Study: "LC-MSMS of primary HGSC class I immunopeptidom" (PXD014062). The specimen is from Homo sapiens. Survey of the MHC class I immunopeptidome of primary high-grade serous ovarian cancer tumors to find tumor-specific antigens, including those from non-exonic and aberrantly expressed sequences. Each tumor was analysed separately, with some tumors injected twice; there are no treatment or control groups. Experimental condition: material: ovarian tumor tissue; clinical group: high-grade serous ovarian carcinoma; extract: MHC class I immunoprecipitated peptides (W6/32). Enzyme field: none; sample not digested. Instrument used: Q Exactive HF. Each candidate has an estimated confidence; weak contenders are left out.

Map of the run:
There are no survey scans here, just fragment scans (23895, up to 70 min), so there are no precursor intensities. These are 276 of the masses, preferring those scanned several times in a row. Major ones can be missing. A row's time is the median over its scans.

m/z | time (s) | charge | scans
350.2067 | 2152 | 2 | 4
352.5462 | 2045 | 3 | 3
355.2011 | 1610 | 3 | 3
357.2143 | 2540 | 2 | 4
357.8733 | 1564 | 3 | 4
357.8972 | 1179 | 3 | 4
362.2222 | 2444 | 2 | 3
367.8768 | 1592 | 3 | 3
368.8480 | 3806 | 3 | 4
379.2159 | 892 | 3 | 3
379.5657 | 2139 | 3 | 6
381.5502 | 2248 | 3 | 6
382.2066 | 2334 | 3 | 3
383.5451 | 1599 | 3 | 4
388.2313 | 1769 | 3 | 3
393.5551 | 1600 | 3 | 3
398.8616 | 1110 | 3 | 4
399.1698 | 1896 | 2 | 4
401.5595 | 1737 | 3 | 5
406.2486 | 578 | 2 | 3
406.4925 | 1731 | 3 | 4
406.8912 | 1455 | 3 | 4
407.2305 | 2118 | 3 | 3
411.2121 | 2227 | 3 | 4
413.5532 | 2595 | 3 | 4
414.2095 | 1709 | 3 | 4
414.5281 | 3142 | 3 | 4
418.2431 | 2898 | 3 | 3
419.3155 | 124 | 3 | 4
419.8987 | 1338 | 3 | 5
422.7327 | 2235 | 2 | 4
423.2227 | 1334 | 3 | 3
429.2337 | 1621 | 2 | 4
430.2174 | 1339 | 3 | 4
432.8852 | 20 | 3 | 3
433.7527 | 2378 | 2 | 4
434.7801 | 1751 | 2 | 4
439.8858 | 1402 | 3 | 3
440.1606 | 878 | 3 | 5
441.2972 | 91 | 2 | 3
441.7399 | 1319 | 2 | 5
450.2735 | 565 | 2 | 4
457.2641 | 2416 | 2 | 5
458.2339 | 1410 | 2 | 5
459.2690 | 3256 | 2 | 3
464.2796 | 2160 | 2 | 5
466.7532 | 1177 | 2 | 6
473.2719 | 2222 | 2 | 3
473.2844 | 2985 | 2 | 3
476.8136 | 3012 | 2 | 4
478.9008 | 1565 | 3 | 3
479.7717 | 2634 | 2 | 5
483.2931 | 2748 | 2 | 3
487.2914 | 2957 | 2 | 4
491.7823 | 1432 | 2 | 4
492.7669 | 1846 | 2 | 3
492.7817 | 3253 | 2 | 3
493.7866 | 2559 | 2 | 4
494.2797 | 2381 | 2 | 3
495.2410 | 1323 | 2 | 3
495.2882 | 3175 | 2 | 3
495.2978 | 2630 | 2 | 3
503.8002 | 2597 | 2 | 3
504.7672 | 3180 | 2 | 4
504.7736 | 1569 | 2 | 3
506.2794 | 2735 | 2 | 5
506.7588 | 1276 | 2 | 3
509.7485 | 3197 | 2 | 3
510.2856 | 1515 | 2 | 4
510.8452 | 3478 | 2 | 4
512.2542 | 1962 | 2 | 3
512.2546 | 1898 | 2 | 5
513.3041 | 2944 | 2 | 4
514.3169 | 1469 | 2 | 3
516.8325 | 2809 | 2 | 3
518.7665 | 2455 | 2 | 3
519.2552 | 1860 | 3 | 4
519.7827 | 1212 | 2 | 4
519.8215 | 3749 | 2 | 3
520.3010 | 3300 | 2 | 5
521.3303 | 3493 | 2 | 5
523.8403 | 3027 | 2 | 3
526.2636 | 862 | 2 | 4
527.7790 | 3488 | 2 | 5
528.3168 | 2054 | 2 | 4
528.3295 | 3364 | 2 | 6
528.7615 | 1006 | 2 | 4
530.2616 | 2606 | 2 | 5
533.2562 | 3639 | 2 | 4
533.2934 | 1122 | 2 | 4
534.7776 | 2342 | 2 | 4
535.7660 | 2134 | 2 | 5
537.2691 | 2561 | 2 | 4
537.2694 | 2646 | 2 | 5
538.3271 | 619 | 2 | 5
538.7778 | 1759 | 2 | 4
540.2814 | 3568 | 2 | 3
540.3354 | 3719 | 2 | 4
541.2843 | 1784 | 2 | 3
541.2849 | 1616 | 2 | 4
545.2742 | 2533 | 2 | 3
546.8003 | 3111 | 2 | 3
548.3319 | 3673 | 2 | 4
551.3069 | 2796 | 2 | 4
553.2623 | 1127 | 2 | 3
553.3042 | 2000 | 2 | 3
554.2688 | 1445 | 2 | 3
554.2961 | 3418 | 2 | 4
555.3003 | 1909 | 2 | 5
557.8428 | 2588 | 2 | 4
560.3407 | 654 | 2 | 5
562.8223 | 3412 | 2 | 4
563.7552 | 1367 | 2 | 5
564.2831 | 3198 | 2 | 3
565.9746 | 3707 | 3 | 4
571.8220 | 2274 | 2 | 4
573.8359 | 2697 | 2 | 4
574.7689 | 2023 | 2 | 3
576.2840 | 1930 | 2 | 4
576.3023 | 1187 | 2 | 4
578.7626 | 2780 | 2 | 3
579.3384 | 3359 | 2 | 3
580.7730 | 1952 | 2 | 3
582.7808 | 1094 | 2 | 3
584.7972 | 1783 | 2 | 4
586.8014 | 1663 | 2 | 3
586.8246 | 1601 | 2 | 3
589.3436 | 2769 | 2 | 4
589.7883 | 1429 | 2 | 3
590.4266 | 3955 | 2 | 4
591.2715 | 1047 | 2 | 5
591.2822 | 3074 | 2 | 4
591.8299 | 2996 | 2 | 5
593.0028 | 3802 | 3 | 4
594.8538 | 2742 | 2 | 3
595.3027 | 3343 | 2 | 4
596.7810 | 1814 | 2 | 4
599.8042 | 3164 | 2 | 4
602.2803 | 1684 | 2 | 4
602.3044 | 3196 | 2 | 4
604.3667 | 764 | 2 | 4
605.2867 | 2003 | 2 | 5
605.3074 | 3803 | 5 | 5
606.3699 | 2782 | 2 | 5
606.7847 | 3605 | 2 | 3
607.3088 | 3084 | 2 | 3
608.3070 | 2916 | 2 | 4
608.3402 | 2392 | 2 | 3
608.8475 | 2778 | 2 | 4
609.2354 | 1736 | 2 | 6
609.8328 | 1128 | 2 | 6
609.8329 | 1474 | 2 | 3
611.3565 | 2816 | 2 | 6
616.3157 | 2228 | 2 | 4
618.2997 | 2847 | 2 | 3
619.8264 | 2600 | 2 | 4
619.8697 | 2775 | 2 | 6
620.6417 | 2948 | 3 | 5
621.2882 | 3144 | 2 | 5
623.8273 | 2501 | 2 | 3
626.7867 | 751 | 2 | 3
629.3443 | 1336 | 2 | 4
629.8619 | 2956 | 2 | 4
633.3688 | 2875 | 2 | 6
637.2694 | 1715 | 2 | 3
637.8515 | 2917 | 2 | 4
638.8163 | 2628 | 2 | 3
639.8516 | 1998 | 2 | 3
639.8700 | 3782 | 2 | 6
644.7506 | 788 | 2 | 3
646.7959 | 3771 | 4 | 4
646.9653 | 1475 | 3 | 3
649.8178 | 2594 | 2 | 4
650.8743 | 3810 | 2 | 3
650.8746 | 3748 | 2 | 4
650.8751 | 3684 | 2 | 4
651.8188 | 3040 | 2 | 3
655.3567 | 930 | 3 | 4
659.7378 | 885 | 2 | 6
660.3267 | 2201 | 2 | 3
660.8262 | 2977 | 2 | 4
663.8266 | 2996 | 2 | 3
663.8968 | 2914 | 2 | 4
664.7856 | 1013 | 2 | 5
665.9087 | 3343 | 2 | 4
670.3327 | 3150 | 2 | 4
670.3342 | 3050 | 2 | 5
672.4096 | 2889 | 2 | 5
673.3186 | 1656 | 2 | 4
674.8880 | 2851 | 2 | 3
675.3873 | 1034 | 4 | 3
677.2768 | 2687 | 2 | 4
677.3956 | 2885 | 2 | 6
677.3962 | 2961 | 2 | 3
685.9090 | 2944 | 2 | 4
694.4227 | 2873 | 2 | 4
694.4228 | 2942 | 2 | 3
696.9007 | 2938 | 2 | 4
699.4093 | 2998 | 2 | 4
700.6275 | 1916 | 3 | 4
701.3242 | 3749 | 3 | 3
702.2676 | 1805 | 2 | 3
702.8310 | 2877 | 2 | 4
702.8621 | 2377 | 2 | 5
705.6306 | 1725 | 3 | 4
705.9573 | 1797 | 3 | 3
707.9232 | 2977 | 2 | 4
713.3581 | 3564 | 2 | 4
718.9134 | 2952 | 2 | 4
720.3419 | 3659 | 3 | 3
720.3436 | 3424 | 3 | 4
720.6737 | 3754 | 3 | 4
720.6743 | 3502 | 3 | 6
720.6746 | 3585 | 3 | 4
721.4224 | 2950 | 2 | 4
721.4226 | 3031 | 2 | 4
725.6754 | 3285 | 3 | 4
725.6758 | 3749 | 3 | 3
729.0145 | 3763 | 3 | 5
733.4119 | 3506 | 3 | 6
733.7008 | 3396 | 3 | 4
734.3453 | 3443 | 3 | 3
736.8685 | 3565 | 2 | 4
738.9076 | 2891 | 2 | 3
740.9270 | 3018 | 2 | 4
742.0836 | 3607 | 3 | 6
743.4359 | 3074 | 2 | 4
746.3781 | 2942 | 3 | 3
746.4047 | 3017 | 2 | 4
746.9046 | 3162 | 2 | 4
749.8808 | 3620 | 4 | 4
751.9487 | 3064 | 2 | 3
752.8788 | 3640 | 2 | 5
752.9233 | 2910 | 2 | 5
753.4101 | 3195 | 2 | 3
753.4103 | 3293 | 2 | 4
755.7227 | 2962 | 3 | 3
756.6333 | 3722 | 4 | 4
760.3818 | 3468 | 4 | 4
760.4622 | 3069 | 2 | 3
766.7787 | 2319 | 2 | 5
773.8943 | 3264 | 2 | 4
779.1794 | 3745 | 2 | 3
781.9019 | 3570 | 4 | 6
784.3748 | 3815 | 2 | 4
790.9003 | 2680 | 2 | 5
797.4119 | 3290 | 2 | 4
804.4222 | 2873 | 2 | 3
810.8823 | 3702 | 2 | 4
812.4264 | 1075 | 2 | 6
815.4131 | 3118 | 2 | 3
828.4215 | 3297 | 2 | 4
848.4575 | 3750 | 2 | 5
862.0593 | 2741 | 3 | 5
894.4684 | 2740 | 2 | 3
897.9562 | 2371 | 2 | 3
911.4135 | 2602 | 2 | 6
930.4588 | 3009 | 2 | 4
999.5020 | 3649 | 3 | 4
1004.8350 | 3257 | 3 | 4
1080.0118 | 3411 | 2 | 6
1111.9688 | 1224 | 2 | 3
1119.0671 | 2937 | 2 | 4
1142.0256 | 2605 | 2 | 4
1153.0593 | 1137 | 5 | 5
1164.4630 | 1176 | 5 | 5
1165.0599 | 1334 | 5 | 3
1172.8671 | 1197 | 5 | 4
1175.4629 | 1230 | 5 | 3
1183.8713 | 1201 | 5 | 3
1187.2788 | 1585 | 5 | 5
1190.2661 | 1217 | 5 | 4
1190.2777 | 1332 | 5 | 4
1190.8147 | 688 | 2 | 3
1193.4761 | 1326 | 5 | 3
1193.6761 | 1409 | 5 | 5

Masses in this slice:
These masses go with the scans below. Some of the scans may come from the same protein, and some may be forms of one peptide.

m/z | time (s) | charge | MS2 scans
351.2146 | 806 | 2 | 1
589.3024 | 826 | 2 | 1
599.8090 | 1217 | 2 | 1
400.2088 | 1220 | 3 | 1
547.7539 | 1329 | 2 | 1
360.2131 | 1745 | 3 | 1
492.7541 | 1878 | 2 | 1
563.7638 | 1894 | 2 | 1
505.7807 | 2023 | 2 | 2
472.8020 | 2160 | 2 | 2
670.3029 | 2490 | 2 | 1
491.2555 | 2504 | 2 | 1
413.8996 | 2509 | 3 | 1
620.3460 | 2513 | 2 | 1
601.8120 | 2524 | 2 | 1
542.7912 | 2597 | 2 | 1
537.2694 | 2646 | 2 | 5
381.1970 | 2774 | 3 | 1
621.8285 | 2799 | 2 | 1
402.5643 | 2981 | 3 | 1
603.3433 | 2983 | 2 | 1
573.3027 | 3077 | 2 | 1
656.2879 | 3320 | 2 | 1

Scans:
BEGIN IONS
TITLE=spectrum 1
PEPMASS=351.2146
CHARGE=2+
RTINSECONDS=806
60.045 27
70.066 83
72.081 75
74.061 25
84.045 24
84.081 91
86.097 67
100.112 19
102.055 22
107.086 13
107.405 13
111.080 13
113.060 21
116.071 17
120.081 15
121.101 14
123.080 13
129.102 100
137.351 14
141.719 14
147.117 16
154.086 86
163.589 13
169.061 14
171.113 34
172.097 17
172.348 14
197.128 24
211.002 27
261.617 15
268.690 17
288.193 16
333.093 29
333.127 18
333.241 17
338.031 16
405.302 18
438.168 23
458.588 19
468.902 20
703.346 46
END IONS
Interpretation: unassigned

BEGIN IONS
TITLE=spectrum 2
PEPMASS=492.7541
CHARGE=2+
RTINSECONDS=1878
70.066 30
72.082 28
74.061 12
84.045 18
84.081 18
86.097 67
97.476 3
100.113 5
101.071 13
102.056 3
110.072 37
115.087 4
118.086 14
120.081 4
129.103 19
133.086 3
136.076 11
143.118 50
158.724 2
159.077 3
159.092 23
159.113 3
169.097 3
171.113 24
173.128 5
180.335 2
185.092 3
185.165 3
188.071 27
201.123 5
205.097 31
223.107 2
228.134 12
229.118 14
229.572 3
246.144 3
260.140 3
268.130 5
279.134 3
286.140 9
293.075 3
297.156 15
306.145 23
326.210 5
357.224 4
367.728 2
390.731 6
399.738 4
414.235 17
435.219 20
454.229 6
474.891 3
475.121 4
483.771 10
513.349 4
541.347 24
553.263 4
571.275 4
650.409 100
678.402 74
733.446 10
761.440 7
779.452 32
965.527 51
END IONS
Interpretation: GLDPSTPAQV 90%
Source protein: Phosphatidate phosphatase LPIN1 (LPIN1, Q14693)
Fragment assignments: {"imm. P": 70.066, "imm. V": 72.082, "imm. T": 74.061, "imm. Q-NH3": 84.045, "imm. L/I": 86.097, "imm. Q": 101.071, "y(1)+": 118.086, "a(2)+": 143.118, "b(2)+": 171.113, "y(2)-H2O+": 228.134, "y(2)-NH3+": 229.118, "y(2)+": 246.144, "b(3)-H2O+": 268.130, "b(3)+": 286.140, "PAQ internal": 297.156, "y(4)+": 414.235, "PSTPA internal": 454.229, "b(6)-H2O+": 553.263, "b(6)+": 571.275}

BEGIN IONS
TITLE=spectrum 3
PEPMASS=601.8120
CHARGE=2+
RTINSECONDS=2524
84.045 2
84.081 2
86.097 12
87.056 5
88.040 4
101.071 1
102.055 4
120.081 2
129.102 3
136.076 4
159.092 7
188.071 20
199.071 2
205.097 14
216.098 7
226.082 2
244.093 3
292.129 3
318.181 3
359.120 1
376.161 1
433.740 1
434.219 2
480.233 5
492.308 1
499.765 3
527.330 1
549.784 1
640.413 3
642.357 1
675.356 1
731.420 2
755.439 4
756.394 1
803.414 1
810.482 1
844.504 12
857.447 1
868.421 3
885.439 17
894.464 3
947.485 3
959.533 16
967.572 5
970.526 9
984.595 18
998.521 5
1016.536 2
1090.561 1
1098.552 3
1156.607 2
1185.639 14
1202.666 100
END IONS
Interpretation: NEDLRKELW 99%
Source protein: E3 ISG15--protein ligase HERC5 (HERC5, Q9UII4)
Fragment assignments: {"imm. E-H2O": 84.045, "imm. K-NH3": 84.081, "imm. L/I": 86.097, "a(1)+": 87.056, "imm. D": 88.040, "imm. E": 102.055, "imm. W": 159.092, "y(1)+": 205.097, "a(2)+": 216.098, "b(2)-H2O+": 226.082, "b(2)+": 244.093, "y(2)+": 318.181, "b(3)+": 359.120, "b(7)-H2O++": 434.219, "b(8)++": 499.765, "LRKE internal": 527.330, "y(5)+": 731.420, "b(6)+": 756.394, "y(6)+": 844.504, "a(7)+": 857.447, "b(7)-NH3+": 868.421, "b(7)+": 885.439, "y(7)+": 959.533, "a(8)+": 970.526, "b(8)+": 998.521}

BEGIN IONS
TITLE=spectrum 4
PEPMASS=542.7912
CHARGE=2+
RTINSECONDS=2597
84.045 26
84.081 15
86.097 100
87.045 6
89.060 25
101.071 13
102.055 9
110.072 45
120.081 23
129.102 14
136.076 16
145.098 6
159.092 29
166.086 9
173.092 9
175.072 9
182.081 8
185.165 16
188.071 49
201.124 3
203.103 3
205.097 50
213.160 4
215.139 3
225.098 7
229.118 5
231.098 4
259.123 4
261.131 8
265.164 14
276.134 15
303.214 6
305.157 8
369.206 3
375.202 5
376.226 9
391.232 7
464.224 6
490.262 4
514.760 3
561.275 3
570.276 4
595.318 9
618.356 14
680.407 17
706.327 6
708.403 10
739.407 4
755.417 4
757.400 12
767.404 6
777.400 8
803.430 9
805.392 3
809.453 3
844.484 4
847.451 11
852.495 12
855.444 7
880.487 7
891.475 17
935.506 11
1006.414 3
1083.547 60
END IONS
Interpretation: HSKELITAW 98%
Source protein: Potassium voltage-gated channel subfamily KQT member 5 (KCNQ5, Q9NR82) (or a close relative)
Fragment assignments: {"imm. E-H2O": 84.045, "imm. K-NH3": 84.081, "imm. L/I": 86.097, "imm. E": 102.055, "imm. H": 110.072, "imm. W": 159.092, "y(1)+": 205.097, "b(2)+": 225.098, "y(2)+": 276.134, "b(4)-H2O+": 464.224, "y(4)+": 490.262, "b(5)+": 595.318, "a(6)+": 680.407, "b(6)+": 708.403, "b(7)+": 809.453, "a(8)+": 852.495, "b(8)+": 880.487}

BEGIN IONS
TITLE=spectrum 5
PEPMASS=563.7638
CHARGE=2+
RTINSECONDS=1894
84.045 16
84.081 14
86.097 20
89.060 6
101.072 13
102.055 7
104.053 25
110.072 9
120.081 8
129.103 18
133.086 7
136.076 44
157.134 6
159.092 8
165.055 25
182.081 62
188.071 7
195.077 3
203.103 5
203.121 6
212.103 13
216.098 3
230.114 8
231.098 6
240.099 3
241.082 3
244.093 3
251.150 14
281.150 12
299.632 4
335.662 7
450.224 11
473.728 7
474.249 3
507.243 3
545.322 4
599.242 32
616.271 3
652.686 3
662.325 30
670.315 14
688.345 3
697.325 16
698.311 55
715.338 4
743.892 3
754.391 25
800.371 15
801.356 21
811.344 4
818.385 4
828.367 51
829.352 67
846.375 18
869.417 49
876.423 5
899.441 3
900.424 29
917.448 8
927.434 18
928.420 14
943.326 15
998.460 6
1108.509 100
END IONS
Interpretation: QEDSRVMVY 99%
Source protein: Gamma-secretase subunit APH-1A (APH1A, Q96BI3)
Fragment assignments: {"imm. E-H2O": 84.045, "a(1)+": 101.072, "imm. E": 102.055, "imm. M": 104.053, "imm. Y": 136.076, "y(1)+": 182.081, "a(2)+": 230.114, "b(2)-H2O+": 240.099, "b(2)-NH3+": 241.082, "y(2)+": 281.150, "b(5)-H2O++": 299.632, "SRVM internal": 474.249, "b(5)-NH3+": 599.242, "b(5)+": 616.271, "b(6)-H2O+": 697.325, "b(6)-NH3+": 698.311, "b(6)+": 715.338, "y(6)+": 754.391, "a(7)+": 818.385, "b(7)-H2O+": 828.367, "b(7)-NH3+": 829.352, "b(7)+": 846.375, "y(7)+": 869.417, "b(8)-H2O+": 927.434, "b(8)-NH3+": 928.420, "y(8)+": 998.460}

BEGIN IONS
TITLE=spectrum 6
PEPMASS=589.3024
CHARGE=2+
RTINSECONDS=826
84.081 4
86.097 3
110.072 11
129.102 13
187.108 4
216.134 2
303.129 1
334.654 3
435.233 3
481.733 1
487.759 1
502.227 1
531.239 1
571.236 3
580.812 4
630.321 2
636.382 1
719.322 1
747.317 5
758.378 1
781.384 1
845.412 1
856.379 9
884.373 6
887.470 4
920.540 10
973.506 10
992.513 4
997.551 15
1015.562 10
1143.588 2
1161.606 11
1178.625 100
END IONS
Interpretation: TERDKQSKW 90%
Source protein: Short transient receptor potential channel 4-associated protein (TRPC4AP, Q8TEL6)
Fragment assignments: {"imm. K-NH3": 84.081, "b(4)+": 502.227, "b(5)+": 630.321, "b(6)+": 758.378, "b(7)+": 845.412, "b(8)+": 973.506}

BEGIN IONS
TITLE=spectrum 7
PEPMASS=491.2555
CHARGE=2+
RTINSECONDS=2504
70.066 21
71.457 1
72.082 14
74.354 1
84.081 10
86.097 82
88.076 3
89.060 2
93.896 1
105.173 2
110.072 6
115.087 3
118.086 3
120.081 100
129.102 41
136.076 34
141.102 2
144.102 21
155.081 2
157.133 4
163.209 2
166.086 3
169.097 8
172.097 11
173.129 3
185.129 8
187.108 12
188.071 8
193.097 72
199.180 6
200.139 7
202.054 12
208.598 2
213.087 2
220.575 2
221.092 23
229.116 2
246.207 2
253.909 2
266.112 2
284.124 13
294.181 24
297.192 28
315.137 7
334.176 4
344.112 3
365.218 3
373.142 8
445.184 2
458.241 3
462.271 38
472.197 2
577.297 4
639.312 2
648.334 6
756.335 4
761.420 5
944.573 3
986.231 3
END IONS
Interpretation: GYLADPAKF 99%
Source protein: Large ribosomal subunit protein uL15m (MRPL15, Q9P015)
Fragment assignments: {"imm. P": 70.066, "imm. K-NH3": 84.081, "imm. L/I": 86.097, "imm. F": 120.081, "imm. Y": 136.076, "PA-CO internal": 141.102, "LA-CO internal": 157.133, "y(1)+": 166.086, "PA internal": 169.097, "LA internal": 185.129, "a(2)+": 193.097, "AK internal": 200.139, "DP internal": 213.087, "b(2)+": 221.092, "ADP internal": 284.124, "y(2)+": 294.181, "PAK internal": 297.192, "b(3)+": 334.176, "y(3)+": 365.218, "y(4)+": 462.271, "y(5)+": 577.297, "y(6)+": 648.334, "y(7)+": 761.420}

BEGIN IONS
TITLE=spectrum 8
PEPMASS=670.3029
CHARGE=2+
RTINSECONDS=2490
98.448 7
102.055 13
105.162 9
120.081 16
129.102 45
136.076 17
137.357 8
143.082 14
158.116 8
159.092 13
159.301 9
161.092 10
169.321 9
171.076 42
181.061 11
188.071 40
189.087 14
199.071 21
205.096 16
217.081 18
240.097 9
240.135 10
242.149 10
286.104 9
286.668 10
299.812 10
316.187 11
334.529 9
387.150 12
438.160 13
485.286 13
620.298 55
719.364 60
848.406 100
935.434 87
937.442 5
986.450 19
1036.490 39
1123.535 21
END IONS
Interpretation: ESSTSEVQRMW 99%
Source protein: Desmocollin-2 (DSC2, Q02487)
Fragment assignments: {"a(1)+": 102.055, "imm. W": 159.092, "a(2)+": 189.087, "b(2)-H2O+": 199.071, "y(1)+": 205.096, "b(2)+": 217.081, "b(3)-H2O+": 286.104, "b(4)-H2O+": 387.150, "y(4)+": 620.298, "y(5)+": 719.364, "y(6)+": 848.406, "y(7)+": 935.434, "b(9)-H2O+": 986.450, "y(8)+": 1036.490, "y(9)+": 1123.535}

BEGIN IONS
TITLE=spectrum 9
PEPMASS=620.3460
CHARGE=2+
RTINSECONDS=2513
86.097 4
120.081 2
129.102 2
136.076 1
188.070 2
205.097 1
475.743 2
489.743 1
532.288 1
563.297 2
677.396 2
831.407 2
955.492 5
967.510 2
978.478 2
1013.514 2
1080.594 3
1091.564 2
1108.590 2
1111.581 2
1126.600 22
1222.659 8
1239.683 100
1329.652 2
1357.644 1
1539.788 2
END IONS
Interpretation: KRYDREFLL 99%
Source protein: Eukaryotic translation initiation factor 4 gamma 1 (EIF4G1, Q04637)
Fragment assignments: {"imm. L/I": 86.097, "imm. F": 120.081, "imm. Y": 136.076, "b(7)-NH3++": 489.743, "b(4)+": 563.297, "y(5)+": 677.396, "b(6)-NH3+": 831.407, "y(7)+": 955.492, "b(7)-NH3+": 978.478, "a(8)+": 1080.594, "b(8)-NH3+": 1091.564, "b(8)+": 1108.590, "y(8)+": 1111.581, "parent+": 1239.683}

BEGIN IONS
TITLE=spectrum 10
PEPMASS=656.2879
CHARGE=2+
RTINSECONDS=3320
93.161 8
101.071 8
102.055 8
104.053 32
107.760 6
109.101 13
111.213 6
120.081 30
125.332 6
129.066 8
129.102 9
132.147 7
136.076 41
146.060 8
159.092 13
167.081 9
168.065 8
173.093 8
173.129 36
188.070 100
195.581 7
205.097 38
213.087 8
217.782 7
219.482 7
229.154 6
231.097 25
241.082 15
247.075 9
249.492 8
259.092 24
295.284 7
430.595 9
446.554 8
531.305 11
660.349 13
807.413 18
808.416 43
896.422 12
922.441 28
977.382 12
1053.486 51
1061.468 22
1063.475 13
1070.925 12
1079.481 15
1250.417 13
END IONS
Interpretation: EEMDFERGIW 99%
Source protein: Ankyrin repeat domain-containing protein 39 (ANKRD39, Q53RE8)
Fragment assignments: {"a(1)+": 102.055, "imm. M": 104.053, "imm. F": 120.081, "imm. W": 159.092, "y(1)+": 205.097, "a(2)+": 231.097, "b(2)-H2O+": 241.082, "b(2)+": 259.092, "y(4)+": 531.305, "y(5)+": 660.349, "y(6)+": 807.413, "y(7)+": 922.441, "y(8)+": 1053.486}

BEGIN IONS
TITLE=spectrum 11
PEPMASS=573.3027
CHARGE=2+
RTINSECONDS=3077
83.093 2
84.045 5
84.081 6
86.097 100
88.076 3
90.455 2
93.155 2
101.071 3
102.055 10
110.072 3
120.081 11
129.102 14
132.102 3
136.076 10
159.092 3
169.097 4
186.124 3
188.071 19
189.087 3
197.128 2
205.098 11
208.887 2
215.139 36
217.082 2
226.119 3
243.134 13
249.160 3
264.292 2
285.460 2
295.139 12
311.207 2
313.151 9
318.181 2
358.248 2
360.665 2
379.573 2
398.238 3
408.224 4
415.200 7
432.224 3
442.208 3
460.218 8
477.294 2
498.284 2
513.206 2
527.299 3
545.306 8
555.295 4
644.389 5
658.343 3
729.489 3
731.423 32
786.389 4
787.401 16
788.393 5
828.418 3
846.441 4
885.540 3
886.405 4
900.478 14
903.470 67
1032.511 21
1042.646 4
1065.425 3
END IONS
Interpretation: LEGDSGRLLW 99%
Source protein: Fatty acid synthase (FASN, P49327)
Fragment assignments: {"imm. E-H2O": 84.045, "imm. L/I": 86.097, "imm. E": 102.055, "imm. W": 159.092, "y(1)+": 205.098, "a(2)+": 215.139, "b(2)+": 243.134, "y(2)+": 318.181, "y(5)+": 644.389, "y(6)+": 731.423, "b(8)+": 828.418, "y(7)+": 846.441, "y(8)+": 903.470, "y(9)+": 1032.511}

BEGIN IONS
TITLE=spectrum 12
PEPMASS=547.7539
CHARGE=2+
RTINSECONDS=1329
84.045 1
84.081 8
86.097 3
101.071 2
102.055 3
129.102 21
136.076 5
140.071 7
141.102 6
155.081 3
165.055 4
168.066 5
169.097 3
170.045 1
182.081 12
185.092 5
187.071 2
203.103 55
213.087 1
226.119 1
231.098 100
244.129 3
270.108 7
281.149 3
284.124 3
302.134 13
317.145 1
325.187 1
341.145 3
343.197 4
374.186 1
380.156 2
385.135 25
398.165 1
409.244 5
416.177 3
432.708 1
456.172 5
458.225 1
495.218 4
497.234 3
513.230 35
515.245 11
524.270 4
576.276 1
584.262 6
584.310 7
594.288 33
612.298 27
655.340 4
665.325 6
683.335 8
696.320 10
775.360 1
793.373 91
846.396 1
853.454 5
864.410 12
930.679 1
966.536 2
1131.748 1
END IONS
Interpretation: TEAPGDDKVY 99%
Source protein: Desmocollin-2 (DSC2, Q02487)
Fragment assignments: {"imm. E-H2O": 84.045, "imm. K-NH3": 84.081, "imm. E": 102.055, "imm. Y": 136.076, "AP-CO internal": 141.102, "PG internal": 155.081, "AP internal": 169.097, "y(1)+": 182.081, "a(2)+": 203.103, "b(2)-H2O+": 213.087, "APG internal": 226.119, "b(2)+": 231.098, "DK internal": 244.129, "PGD internal": 270.108, "y(2)+": 281.149, "b(3)-H2O+": 284.124, "b(3)+": 302.134, "APGD internal": 341.145, "DKV internal": 343.197, "PGDD internal": 385.135, "y(3)+": 409.244, "GDDK internal": 416.177, "y(8)++": 432.708, "DDKV internal": 458.225, "y(9)++": 497.234, "PGDDK internal": 513.230, "y(4)+": 524.270, "PGDDKV internal": 612.298, "y(6)+": 696.320, "y(7)-H2O+": 775.360, "y(7)+": 793.373, "y(8)-H2O+": 846.396, "y(8)+": 864.410}

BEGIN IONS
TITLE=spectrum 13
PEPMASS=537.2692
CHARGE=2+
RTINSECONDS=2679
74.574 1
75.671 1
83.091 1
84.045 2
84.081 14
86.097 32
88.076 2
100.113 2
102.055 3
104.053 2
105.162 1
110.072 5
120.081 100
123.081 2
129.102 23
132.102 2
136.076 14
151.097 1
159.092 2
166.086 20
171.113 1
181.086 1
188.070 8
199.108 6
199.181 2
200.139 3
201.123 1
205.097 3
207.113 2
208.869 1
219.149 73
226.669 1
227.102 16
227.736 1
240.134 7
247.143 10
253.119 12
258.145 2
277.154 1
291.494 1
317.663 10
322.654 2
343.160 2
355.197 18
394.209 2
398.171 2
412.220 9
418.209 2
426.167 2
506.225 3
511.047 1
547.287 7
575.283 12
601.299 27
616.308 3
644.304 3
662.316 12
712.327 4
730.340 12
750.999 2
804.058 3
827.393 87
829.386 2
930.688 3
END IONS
Interpretation: VFPEKGYSF 90%
Source protein: Nucleolysin TIAR (TIAL1, Q01085)
Fragment assignments: {"imm. E-H2O": 84.045, "imm. K-NH3": 84.081, "imm. E": 102.055, "imm. F": 120.081, "imm. Y": 136.076, "y(1)+": 166.086, "PE-CO internal": 199.108, "a(2)+": 219.149, "PE internal": 227.102, "EK-H2O internal": 240.134, "b(2)+": 247.143, "y(2)+": 253.119, "EK internal": 258.145, "PEK internal": 355.197, "y(3)-H2O+": 398.171, "PEKG internal": 412.220, "PEKGY internal": 575.283, "y(5)+": 601.299, "PEKGYS internal": 662.316, "y(6)-H2O+": 712.327, "y(6)+": 730.340, "y(7)+": 827.393}

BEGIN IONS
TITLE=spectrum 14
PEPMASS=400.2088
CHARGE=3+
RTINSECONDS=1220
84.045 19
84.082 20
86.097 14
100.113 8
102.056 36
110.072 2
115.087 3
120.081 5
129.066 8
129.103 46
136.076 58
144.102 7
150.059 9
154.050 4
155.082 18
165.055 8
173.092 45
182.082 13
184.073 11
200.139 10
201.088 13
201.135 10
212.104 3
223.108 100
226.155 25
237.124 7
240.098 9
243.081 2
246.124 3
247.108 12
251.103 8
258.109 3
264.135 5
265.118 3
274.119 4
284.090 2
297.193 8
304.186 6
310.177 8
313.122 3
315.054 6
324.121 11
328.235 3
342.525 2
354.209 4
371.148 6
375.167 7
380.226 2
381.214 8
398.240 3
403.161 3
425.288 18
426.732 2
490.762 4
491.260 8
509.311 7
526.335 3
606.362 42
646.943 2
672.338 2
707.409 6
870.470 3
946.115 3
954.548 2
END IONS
Interpretation: AEQYTPKAKY 99%
Source protein: Fatty acid synthase (FASN, P49327)
Fragment assignments: {"imm. E-H2O": 84.045, "imm. K-NH3": 84.082, "imm. E": 102.056, "imm. Y": 136.076, "a(2)+": 173.092, "y(1)+": 182.082, "b(2)+": 201.088, "PKA internal": 297.193, "y(2)+": 310.177, "KAK internal": 328.235, "y(6)++": 354.209, "y(3)+": 381.214, "TPKA internal": 398.240, "PKAK internal": 425.288, "y(7)-H2O++": 426.732, "y(8)-H2O++": 490.762, "y(8)-NH3++": 491.260, "y(4)+": 509.311, "y(5)+": 606.362, "y(6)+": 707.409, "y(7)+": 870.470}

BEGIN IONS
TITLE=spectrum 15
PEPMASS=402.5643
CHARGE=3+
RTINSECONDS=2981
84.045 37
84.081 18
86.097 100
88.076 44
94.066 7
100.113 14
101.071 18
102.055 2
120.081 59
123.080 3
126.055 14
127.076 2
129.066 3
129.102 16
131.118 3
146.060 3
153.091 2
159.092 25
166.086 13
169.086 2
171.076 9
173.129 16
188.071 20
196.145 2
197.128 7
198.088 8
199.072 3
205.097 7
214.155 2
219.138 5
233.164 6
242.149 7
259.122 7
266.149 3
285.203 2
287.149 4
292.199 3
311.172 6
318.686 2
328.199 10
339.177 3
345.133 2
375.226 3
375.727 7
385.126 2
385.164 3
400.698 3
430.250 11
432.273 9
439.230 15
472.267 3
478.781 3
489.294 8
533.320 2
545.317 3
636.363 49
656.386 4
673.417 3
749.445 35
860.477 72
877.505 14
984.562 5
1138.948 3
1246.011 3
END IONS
Interpretation: QSLQIFRKW 99%
Source protein: Integrator complex subunit 11 (INTS11, Q5TA45)
Fragment assignments: {"imm. Q-NH3": 84.045, "imm. K-NH3": 84.081, "imm. L/I": 86.097, "a(1)+": 101.071, "imm. F": 120.081, "imm. W": 159.092, "b(2)-H2O+": 198.088, "b(2)-NH3+": 199.072, "y(1)+": 205.097, "LQ-CO internal": 214.155, "LQ internal": 242.149, "RK internal": 285.203, "b(3)-H2O+": 311.172, "y(4)++": 318.686, "y(5)++": 375.226, "FRK internal": 432.273, "b(4)-H2O+": 439.230, "y(3)-NH3+": 472.267, "y(3)+": 489.294, "QIFR internal": 545.317, "y(4)+": 636.363, "y(5)+": 749.445, "y(6)-NH3+": 860.477, "y(6)+": 877.505, "b(8)-NH3+": 984.562}

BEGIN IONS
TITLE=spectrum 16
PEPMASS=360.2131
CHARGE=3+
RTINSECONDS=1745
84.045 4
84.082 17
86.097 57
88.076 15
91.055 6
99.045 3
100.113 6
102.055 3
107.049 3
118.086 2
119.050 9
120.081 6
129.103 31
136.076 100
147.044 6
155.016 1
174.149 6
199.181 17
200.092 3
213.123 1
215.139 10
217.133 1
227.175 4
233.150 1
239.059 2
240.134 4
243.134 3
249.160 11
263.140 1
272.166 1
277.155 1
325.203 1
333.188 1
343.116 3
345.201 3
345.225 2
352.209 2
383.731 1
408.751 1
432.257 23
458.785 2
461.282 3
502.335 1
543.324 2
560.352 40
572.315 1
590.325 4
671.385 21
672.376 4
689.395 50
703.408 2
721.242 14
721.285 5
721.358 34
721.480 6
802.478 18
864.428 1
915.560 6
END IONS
Interpretation: YLLEKSRAV 99%
Source protein: Myosin-10 (MYH10, P35580)
Fragment assignments: {"imm. E-H2O": 84.045, "imm. K-NH3": 84.082, "imm. L/I": 86.097, "imm. E": 102.055, "y(1)+": 118.086, "imm. Y": 136.076, "LL-CO internal": 199.181, "LE-CO internal": 215.139, "LL internal": 227.175, "LE internal": 243.134, "a(2)+": 249.160, "y(5)-NH3++": 272.166, "b(2)+": 277.155, "y(6)++": 345.201, "y(3)+": 345.225, "y(4)+": 432.257, "y(5)-NH3+": 543.324, "y(5)+": 560.352, "y(6)-H2O+": 671.385, "y(6)+": 689.395, "y(7)+": 802.478, "y(8)+": 915.560}

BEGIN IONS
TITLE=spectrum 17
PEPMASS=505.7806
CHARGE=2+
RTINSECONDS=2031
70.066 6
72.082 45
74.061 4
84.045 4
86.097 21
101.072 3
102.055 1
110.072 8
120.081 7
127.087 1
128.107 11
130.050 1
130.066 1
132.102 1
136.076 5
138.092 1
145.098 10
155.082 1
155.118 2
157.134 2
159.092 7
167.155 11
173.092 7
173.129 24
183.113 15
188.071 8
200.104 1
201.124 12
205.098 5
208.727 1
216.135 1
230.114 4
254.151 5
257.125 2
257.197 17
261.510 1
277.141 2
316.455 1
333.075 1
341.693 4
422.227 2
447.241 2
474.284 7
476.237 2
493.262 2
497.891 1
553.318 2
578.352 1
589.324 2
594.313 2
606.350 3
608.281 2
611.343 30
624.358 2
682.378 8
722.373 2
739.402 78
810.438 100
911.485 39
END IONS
Interpretation: VTAGAHRLW 99%
Source protein: Stearoyl-CoA desaturase 5 (SCD5, Q86SK9)
Fragment assignments: {"imm. V": 72.082, "imm. T": 74.061, "imm. L/I": 86.097, "imm. H": 110.072, "TA-CO internal": 145.098, "TA-H2O internal": 155.082, "imm. W": 159.092, "TA internal": 173.092, "a(2)+": 173.129, "b(2)-H2O+": 183.113, "AGA internal": 200.104, "b(2)+": 201.124, "y(1)+": 205.098, "TAG internal": 230.114, "b(3)-H2O+": 254.151, "y(5)++": 341.693, "GAHR internal": 422.227, "y(8)-H2O++": 447.241, "y(3)+": 474.284, "y(4)-NH3+": 594.313, "y(4)+": 611.343, "y(5)+": 682.378, "y(6)-NH3+": 722.373, "y(6)+": 739.402, "y(7)+": 810.438, "y(8)+": 911.485}

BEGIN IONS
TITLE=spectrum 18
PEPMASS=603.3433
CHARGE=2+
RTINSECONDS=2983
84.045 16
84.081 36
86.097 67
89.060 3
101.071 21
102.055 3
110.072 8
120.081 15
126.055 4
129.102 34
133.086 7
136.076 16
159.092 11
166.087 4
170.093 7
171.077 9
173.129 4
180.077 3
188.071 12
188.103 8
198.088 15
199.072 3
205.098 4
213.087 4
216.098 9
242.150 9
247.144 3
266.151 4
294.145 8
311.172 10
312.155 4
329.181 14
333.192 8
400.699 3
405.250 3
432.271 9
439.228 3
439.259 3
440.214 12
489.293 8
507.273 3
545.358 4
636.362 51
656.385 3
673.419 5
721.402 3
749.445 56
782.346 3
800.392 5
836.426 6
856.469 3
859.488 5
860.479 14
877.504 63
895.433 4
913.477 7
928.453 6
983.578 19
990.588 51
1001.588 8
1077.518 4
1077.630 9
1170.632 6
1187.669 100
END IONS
Same neutral mass as scan 15, at another charge and at about the same time. Recurring here: that scan's y(1)+, y(3)+, y(4)+, y(5)+ and y(6)+.
Interpretation: QSLQIFRKW 99%
Source protein: Integrator complex subunit 11 (INTS11, Q5TA45)
Fragment assignments: {"imm. Q-NH3": 84.045, "imm. K-NH3": 84.081, "imm. L/I": 86.097, "a(1)+": 101.071, "imm. F": 120.081, "imm. W": 159.092, "a(2)+": 188.103, "b(2)-H2O+": 198.088, "b(2)-NH3+": 199.072, "y(1)+": 205.098, "b(2)+": 216.098, "LQ internal": 242.150, "b(3)-H2O+": 311.172, "b(3)-NH3+": 312.155, "b(3)+": 329.181, "y(2)+": 333.192, "FRK internal": 432.271, "b(4)-H2O+": 439.228, "y(6)++": 439.259, "b(4)-NH3+": 440.214, "y(3)+": 489.293, "IFRK internal": 545.358, "y(4)+": 636.362, "y(5)+": 749.445, "b(7)-NH3+": 856.469, "y(6)-NH3+": 860.479, "y(6)+": 877.504, "b(8)-H2O+": 983.578, "y(7)+": 990.588, "b(8)+": 1001.588, "y(8)+": 1077.630}

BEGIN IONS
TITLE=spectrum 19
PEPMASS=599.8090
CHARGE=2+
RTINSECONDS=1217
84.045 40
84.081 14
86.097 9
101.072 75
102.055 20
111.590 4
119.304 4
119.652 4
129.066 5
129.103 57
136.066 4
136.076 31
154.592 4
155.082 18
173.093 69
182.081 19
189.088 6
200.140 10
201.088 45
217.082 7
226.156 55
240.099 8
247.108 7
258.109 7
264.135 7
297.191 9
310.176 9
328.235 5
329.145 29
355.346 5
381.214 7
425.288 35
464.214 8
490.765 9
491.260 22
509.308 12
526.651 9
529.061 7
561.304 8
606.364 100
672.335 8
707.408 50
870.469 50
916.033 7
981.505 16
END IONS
Same neutral mass as scan 14, at another charge and at about the same time. Shared peaks include scan 14's b(2)+, y(1)+, y(2)+, y(3)+, y(4)+, y(5)+, y(6)+ and y(7)+.
Interpretation: AEQYTPKAKY 99%
Source protein: Fatty acid synthase (FASN, P49327)
Fragment assignments: {"imm. E-H2O": 84.045, "imm. K-NH3": 84.081, "imm. Q": 101.072, "imm. E": 102.055, "imm. Y": 136.076, "a(2)+": 173.093, "y(1)+": 182.081, "KA internal": 200.140, "b(2)+": 201.088, "PK internal": 226.156, "EQ-H2O internal": 240.099, "EQ internal": 258.109, "PKA internal": 297.191, "y(2)+": 310.176, "KAK internal": 328.235, "b(3)+": 329.145, "y(3)+": 381.214, "PKAK internal": 425.288, "y(8)-H2O++": 490.765, "y(8)-NH3++": 491.260, "y(4)+": 509.308, "y(5)+": 606.364, "y(6)+": 707.408, "y(7)+": 870.469, "y(8)-NH3+": 981.505}

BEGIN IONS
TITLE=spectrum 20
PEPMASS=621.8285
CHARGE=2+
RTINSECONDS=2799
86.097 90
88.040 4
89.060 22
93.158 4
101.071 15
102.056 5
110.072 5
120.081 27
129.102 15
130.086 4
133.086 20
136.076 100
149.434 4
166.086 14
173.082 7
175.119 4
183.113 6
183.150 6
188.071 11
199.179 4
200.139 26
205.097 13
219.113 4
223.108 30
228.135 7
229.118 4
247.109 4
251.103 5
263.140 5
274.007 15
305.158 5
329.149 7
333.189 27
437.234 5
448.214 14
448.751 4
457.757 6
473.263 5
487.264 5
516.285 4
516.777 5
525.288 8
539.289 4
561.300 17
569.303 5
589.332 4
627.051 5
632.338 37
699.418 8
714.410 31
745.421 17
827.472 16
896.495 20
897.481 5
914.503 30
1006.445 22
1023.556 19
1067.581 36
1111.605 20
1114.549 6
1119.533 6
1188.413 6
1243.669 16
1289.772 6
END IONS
Interpretation: KSRDVLQSYF 99%
Source protein: Short transient receptor potential channel 4-associated protein (TRPC4AP, Q8TEL6)
Fragment assignments: {"imm. L/I": 86.097, "imm. D": 88.040, "imm. Q": 101.071, "imm. F": 120.081, "imm. Y": 136.076, "y(1)+": 166.086, "y(2)+": 329.149, "b(8)-H2O++": 448.751, "b(8)++": 457.757, "b(4)+": 487.264, "b(9)++": 539.289, "b(5)-NH3+": 569.303, "b(6)+": 699.418, "b(7)+": 827.472, "b(8)-H2O+": 896.495, "b(8)-NH3+": 897.481, "b(8)+": 914.503, "y(9)+": 1114.549}

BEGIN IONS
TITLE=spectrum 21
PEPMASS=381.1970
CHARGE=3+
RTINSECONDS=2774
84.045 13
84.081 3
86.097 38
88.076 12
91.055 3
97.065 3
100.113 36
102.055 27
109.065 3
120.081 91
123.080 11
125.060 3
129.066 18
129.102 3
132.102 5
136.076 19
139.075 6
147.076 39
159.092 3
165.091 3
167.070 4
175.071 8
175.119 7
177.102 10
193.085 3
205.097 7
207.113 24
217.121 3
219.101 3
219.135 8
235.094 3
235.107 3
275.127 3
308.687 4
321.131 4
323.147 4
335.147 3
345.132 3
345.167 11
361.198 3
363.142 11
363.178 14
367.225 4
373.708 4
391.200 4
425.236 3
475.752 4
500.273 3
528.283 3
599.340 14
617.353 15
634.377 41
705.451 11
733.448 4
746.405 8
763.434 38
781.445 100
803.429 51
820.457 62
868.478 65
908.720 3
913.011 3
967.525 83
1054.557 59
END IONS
Interpretation: no reliable match

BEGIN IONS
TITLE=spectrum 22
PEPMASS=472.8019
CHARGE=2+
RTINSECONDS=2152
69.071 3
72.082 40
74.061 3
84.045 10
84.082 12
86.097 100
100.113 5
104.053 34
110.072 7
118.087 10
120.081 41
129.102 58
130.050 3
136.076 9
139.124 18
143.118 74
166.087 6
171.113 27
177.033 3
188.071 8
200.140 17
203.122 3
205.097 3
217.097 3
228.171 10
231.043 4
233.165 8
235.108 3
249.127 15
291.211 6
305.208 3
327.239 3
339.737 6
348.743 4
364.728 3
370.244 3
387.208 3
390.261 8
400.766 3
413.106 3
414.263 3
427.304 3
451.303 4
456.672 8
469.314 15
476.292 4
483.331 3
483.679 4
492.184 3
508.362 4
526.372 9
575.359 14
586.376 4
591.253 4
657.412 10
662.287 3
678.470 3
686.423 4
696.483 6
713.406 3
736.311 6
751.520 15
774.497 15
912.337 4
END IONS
Interpretation: GLAKVKVMV 99%
Source protein: Ral GTPase-activating protein subunit beta (RALGAPB, Q86X10)
Fragment assignments: {"imm. V": 72.082, "imm. K-NH3": 84.082, "imm. L/I": 86.097, "imm. M": 104.053, "y(1)+": 118.087, "a(2)+": 143.118, "b(2)+": 171.113, "AK internal": 200.140, "KV internal": 228.171, "y(2)+": 249.127, "VKV internal": 327.239, "b(7)-H2O++": 339.737, "b(7)++": 348.743, "b(4)+": 370.244, "b(8)++": 414.263, "AKVK internal": 427.304, "b(5)-H2O+": 451.303, "b(5)+": 469.314, "y(4)+": 476.292, "y(5)+": 575.359, "b(7)-H2O+": 678.470, "y(6)-NH3+": 686.423, "b(7)+": 696.483, "y(7)+": 774.497}

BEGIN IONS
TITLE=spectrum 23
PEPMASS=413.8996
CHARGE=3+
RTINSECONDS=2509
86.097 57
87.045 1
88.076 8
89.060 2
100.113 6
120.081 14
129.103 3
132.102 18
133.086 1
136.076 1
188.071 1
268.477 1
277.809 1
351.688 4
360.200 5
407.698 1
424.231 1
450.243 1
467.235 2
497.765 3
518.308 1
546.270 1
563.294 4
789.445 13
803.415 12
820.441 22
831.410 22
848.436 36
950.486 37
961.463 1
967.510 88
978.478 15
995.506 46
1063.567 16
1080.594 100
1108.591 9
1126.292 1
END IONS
Interpretation: KRYDREFLL 99%
Source protein: Eukaryotic translation initiation factor 4 gamma 1 (EIF4G1, Q04637)
Fragment assignments: {"imm. L/I": 86.097, "imm. F": 120.081, "y(1)+": 132.102, "imm. Y": 136.076, "b(5)-NH3++": 351.688, "b(5)++": 360.200, "b(4)-NH3+": 546.270, "b(4)+": 563.294, "a(6)+": 820.441, "b(6)-NH3+": 831.410, "b(6)+": 848.436, "a(7)+": 967.510, "b(7)-NH3+": 978.478, "b(7)+": 995.506, "a(8)+": 1080.594, "b(8)+": 1108.591}

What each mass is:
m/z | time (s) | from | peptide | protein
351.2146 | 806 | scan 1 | unlabelled | -
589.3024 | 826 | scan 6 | TERDKQSKW | TRPC4AP
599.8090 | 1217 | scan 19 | AEQYTPKAKY | FASN
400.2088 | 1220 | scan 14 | AEQYTPKAKY | FASN
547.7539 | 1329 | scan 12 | TEAPGDDKVY | DSC2
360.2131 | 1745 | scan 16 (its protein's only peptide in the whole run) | YLLEKSRAV | MYH10 (rests on one peptide)
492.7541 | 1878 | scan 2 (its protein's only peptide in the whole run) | GLDPSTPAQV | LPIN1 (rests on one peptide)
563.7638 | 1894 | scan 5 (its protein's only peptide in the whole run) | QEDSRVMVY | APH1A (rests on one peptide)
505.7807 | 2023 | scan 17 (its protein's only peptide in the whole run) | VTAGAHRLW | SCD5 (rests on one peptide)
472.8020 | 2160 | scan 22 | GLAKVKVMV | RALGAPB
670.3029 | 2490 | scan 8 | ESSTSEVQRMW | DSC2
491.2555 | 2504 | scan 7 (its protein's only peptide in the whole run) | GYLADPAKF | MRPL15 (rests on one peptide)
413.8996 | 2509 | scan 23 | KRYDREFLL | EIF4G1
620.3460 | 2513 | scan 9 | KRYDREFLL | EIF4G1
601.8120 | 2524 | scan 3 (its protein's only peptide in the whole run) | NEDLRKELW | HERC5 (rests on one peptide)
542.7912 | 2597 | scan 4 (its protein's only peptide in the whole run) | HSKELITAW | KCNQ5 (or a close relative) (rests on one peptide)
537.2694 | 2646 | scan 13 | VFPEKGYSF | TIAL1
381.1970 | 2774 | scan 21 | unlabelled | -
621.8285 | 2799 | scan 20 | KSRDVLQSYF | TRPC4AP
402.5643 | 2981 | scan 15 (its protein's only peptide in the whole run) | QSLQIFRKW | INTS11 (rests on one peptide)
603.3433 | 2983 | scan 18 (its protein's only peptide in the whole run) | QSLQIFRKW | INTS11 (rests on one peptide)
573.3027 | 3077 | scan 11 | LEGDSGRLLW | FASN
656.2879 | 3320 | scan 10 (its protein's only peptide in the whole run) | EEMDFERGIW | ANKRD39 (rests on one peptide)

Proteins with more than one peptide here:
- Scans 6 and 20: 2 peptides of Short transient receptor potential channel 4-associated protein (TRPC4AP, Q8TEL6). These scans cover residues 63-71 and 574-583 of its 797 residues.
- Scans 8 and 12: 2 peptides of Desmocollin-2 (DSC2, Q02487). These scans cover residues 613-623 and 742-751 of its 901 residues.
- Scans 11, 14 and 19: 2 peptides of Fatty acid synthase (FASN, P49327). These scans cover residues 1013-1022 and 2430-2439 of its 2511 residues.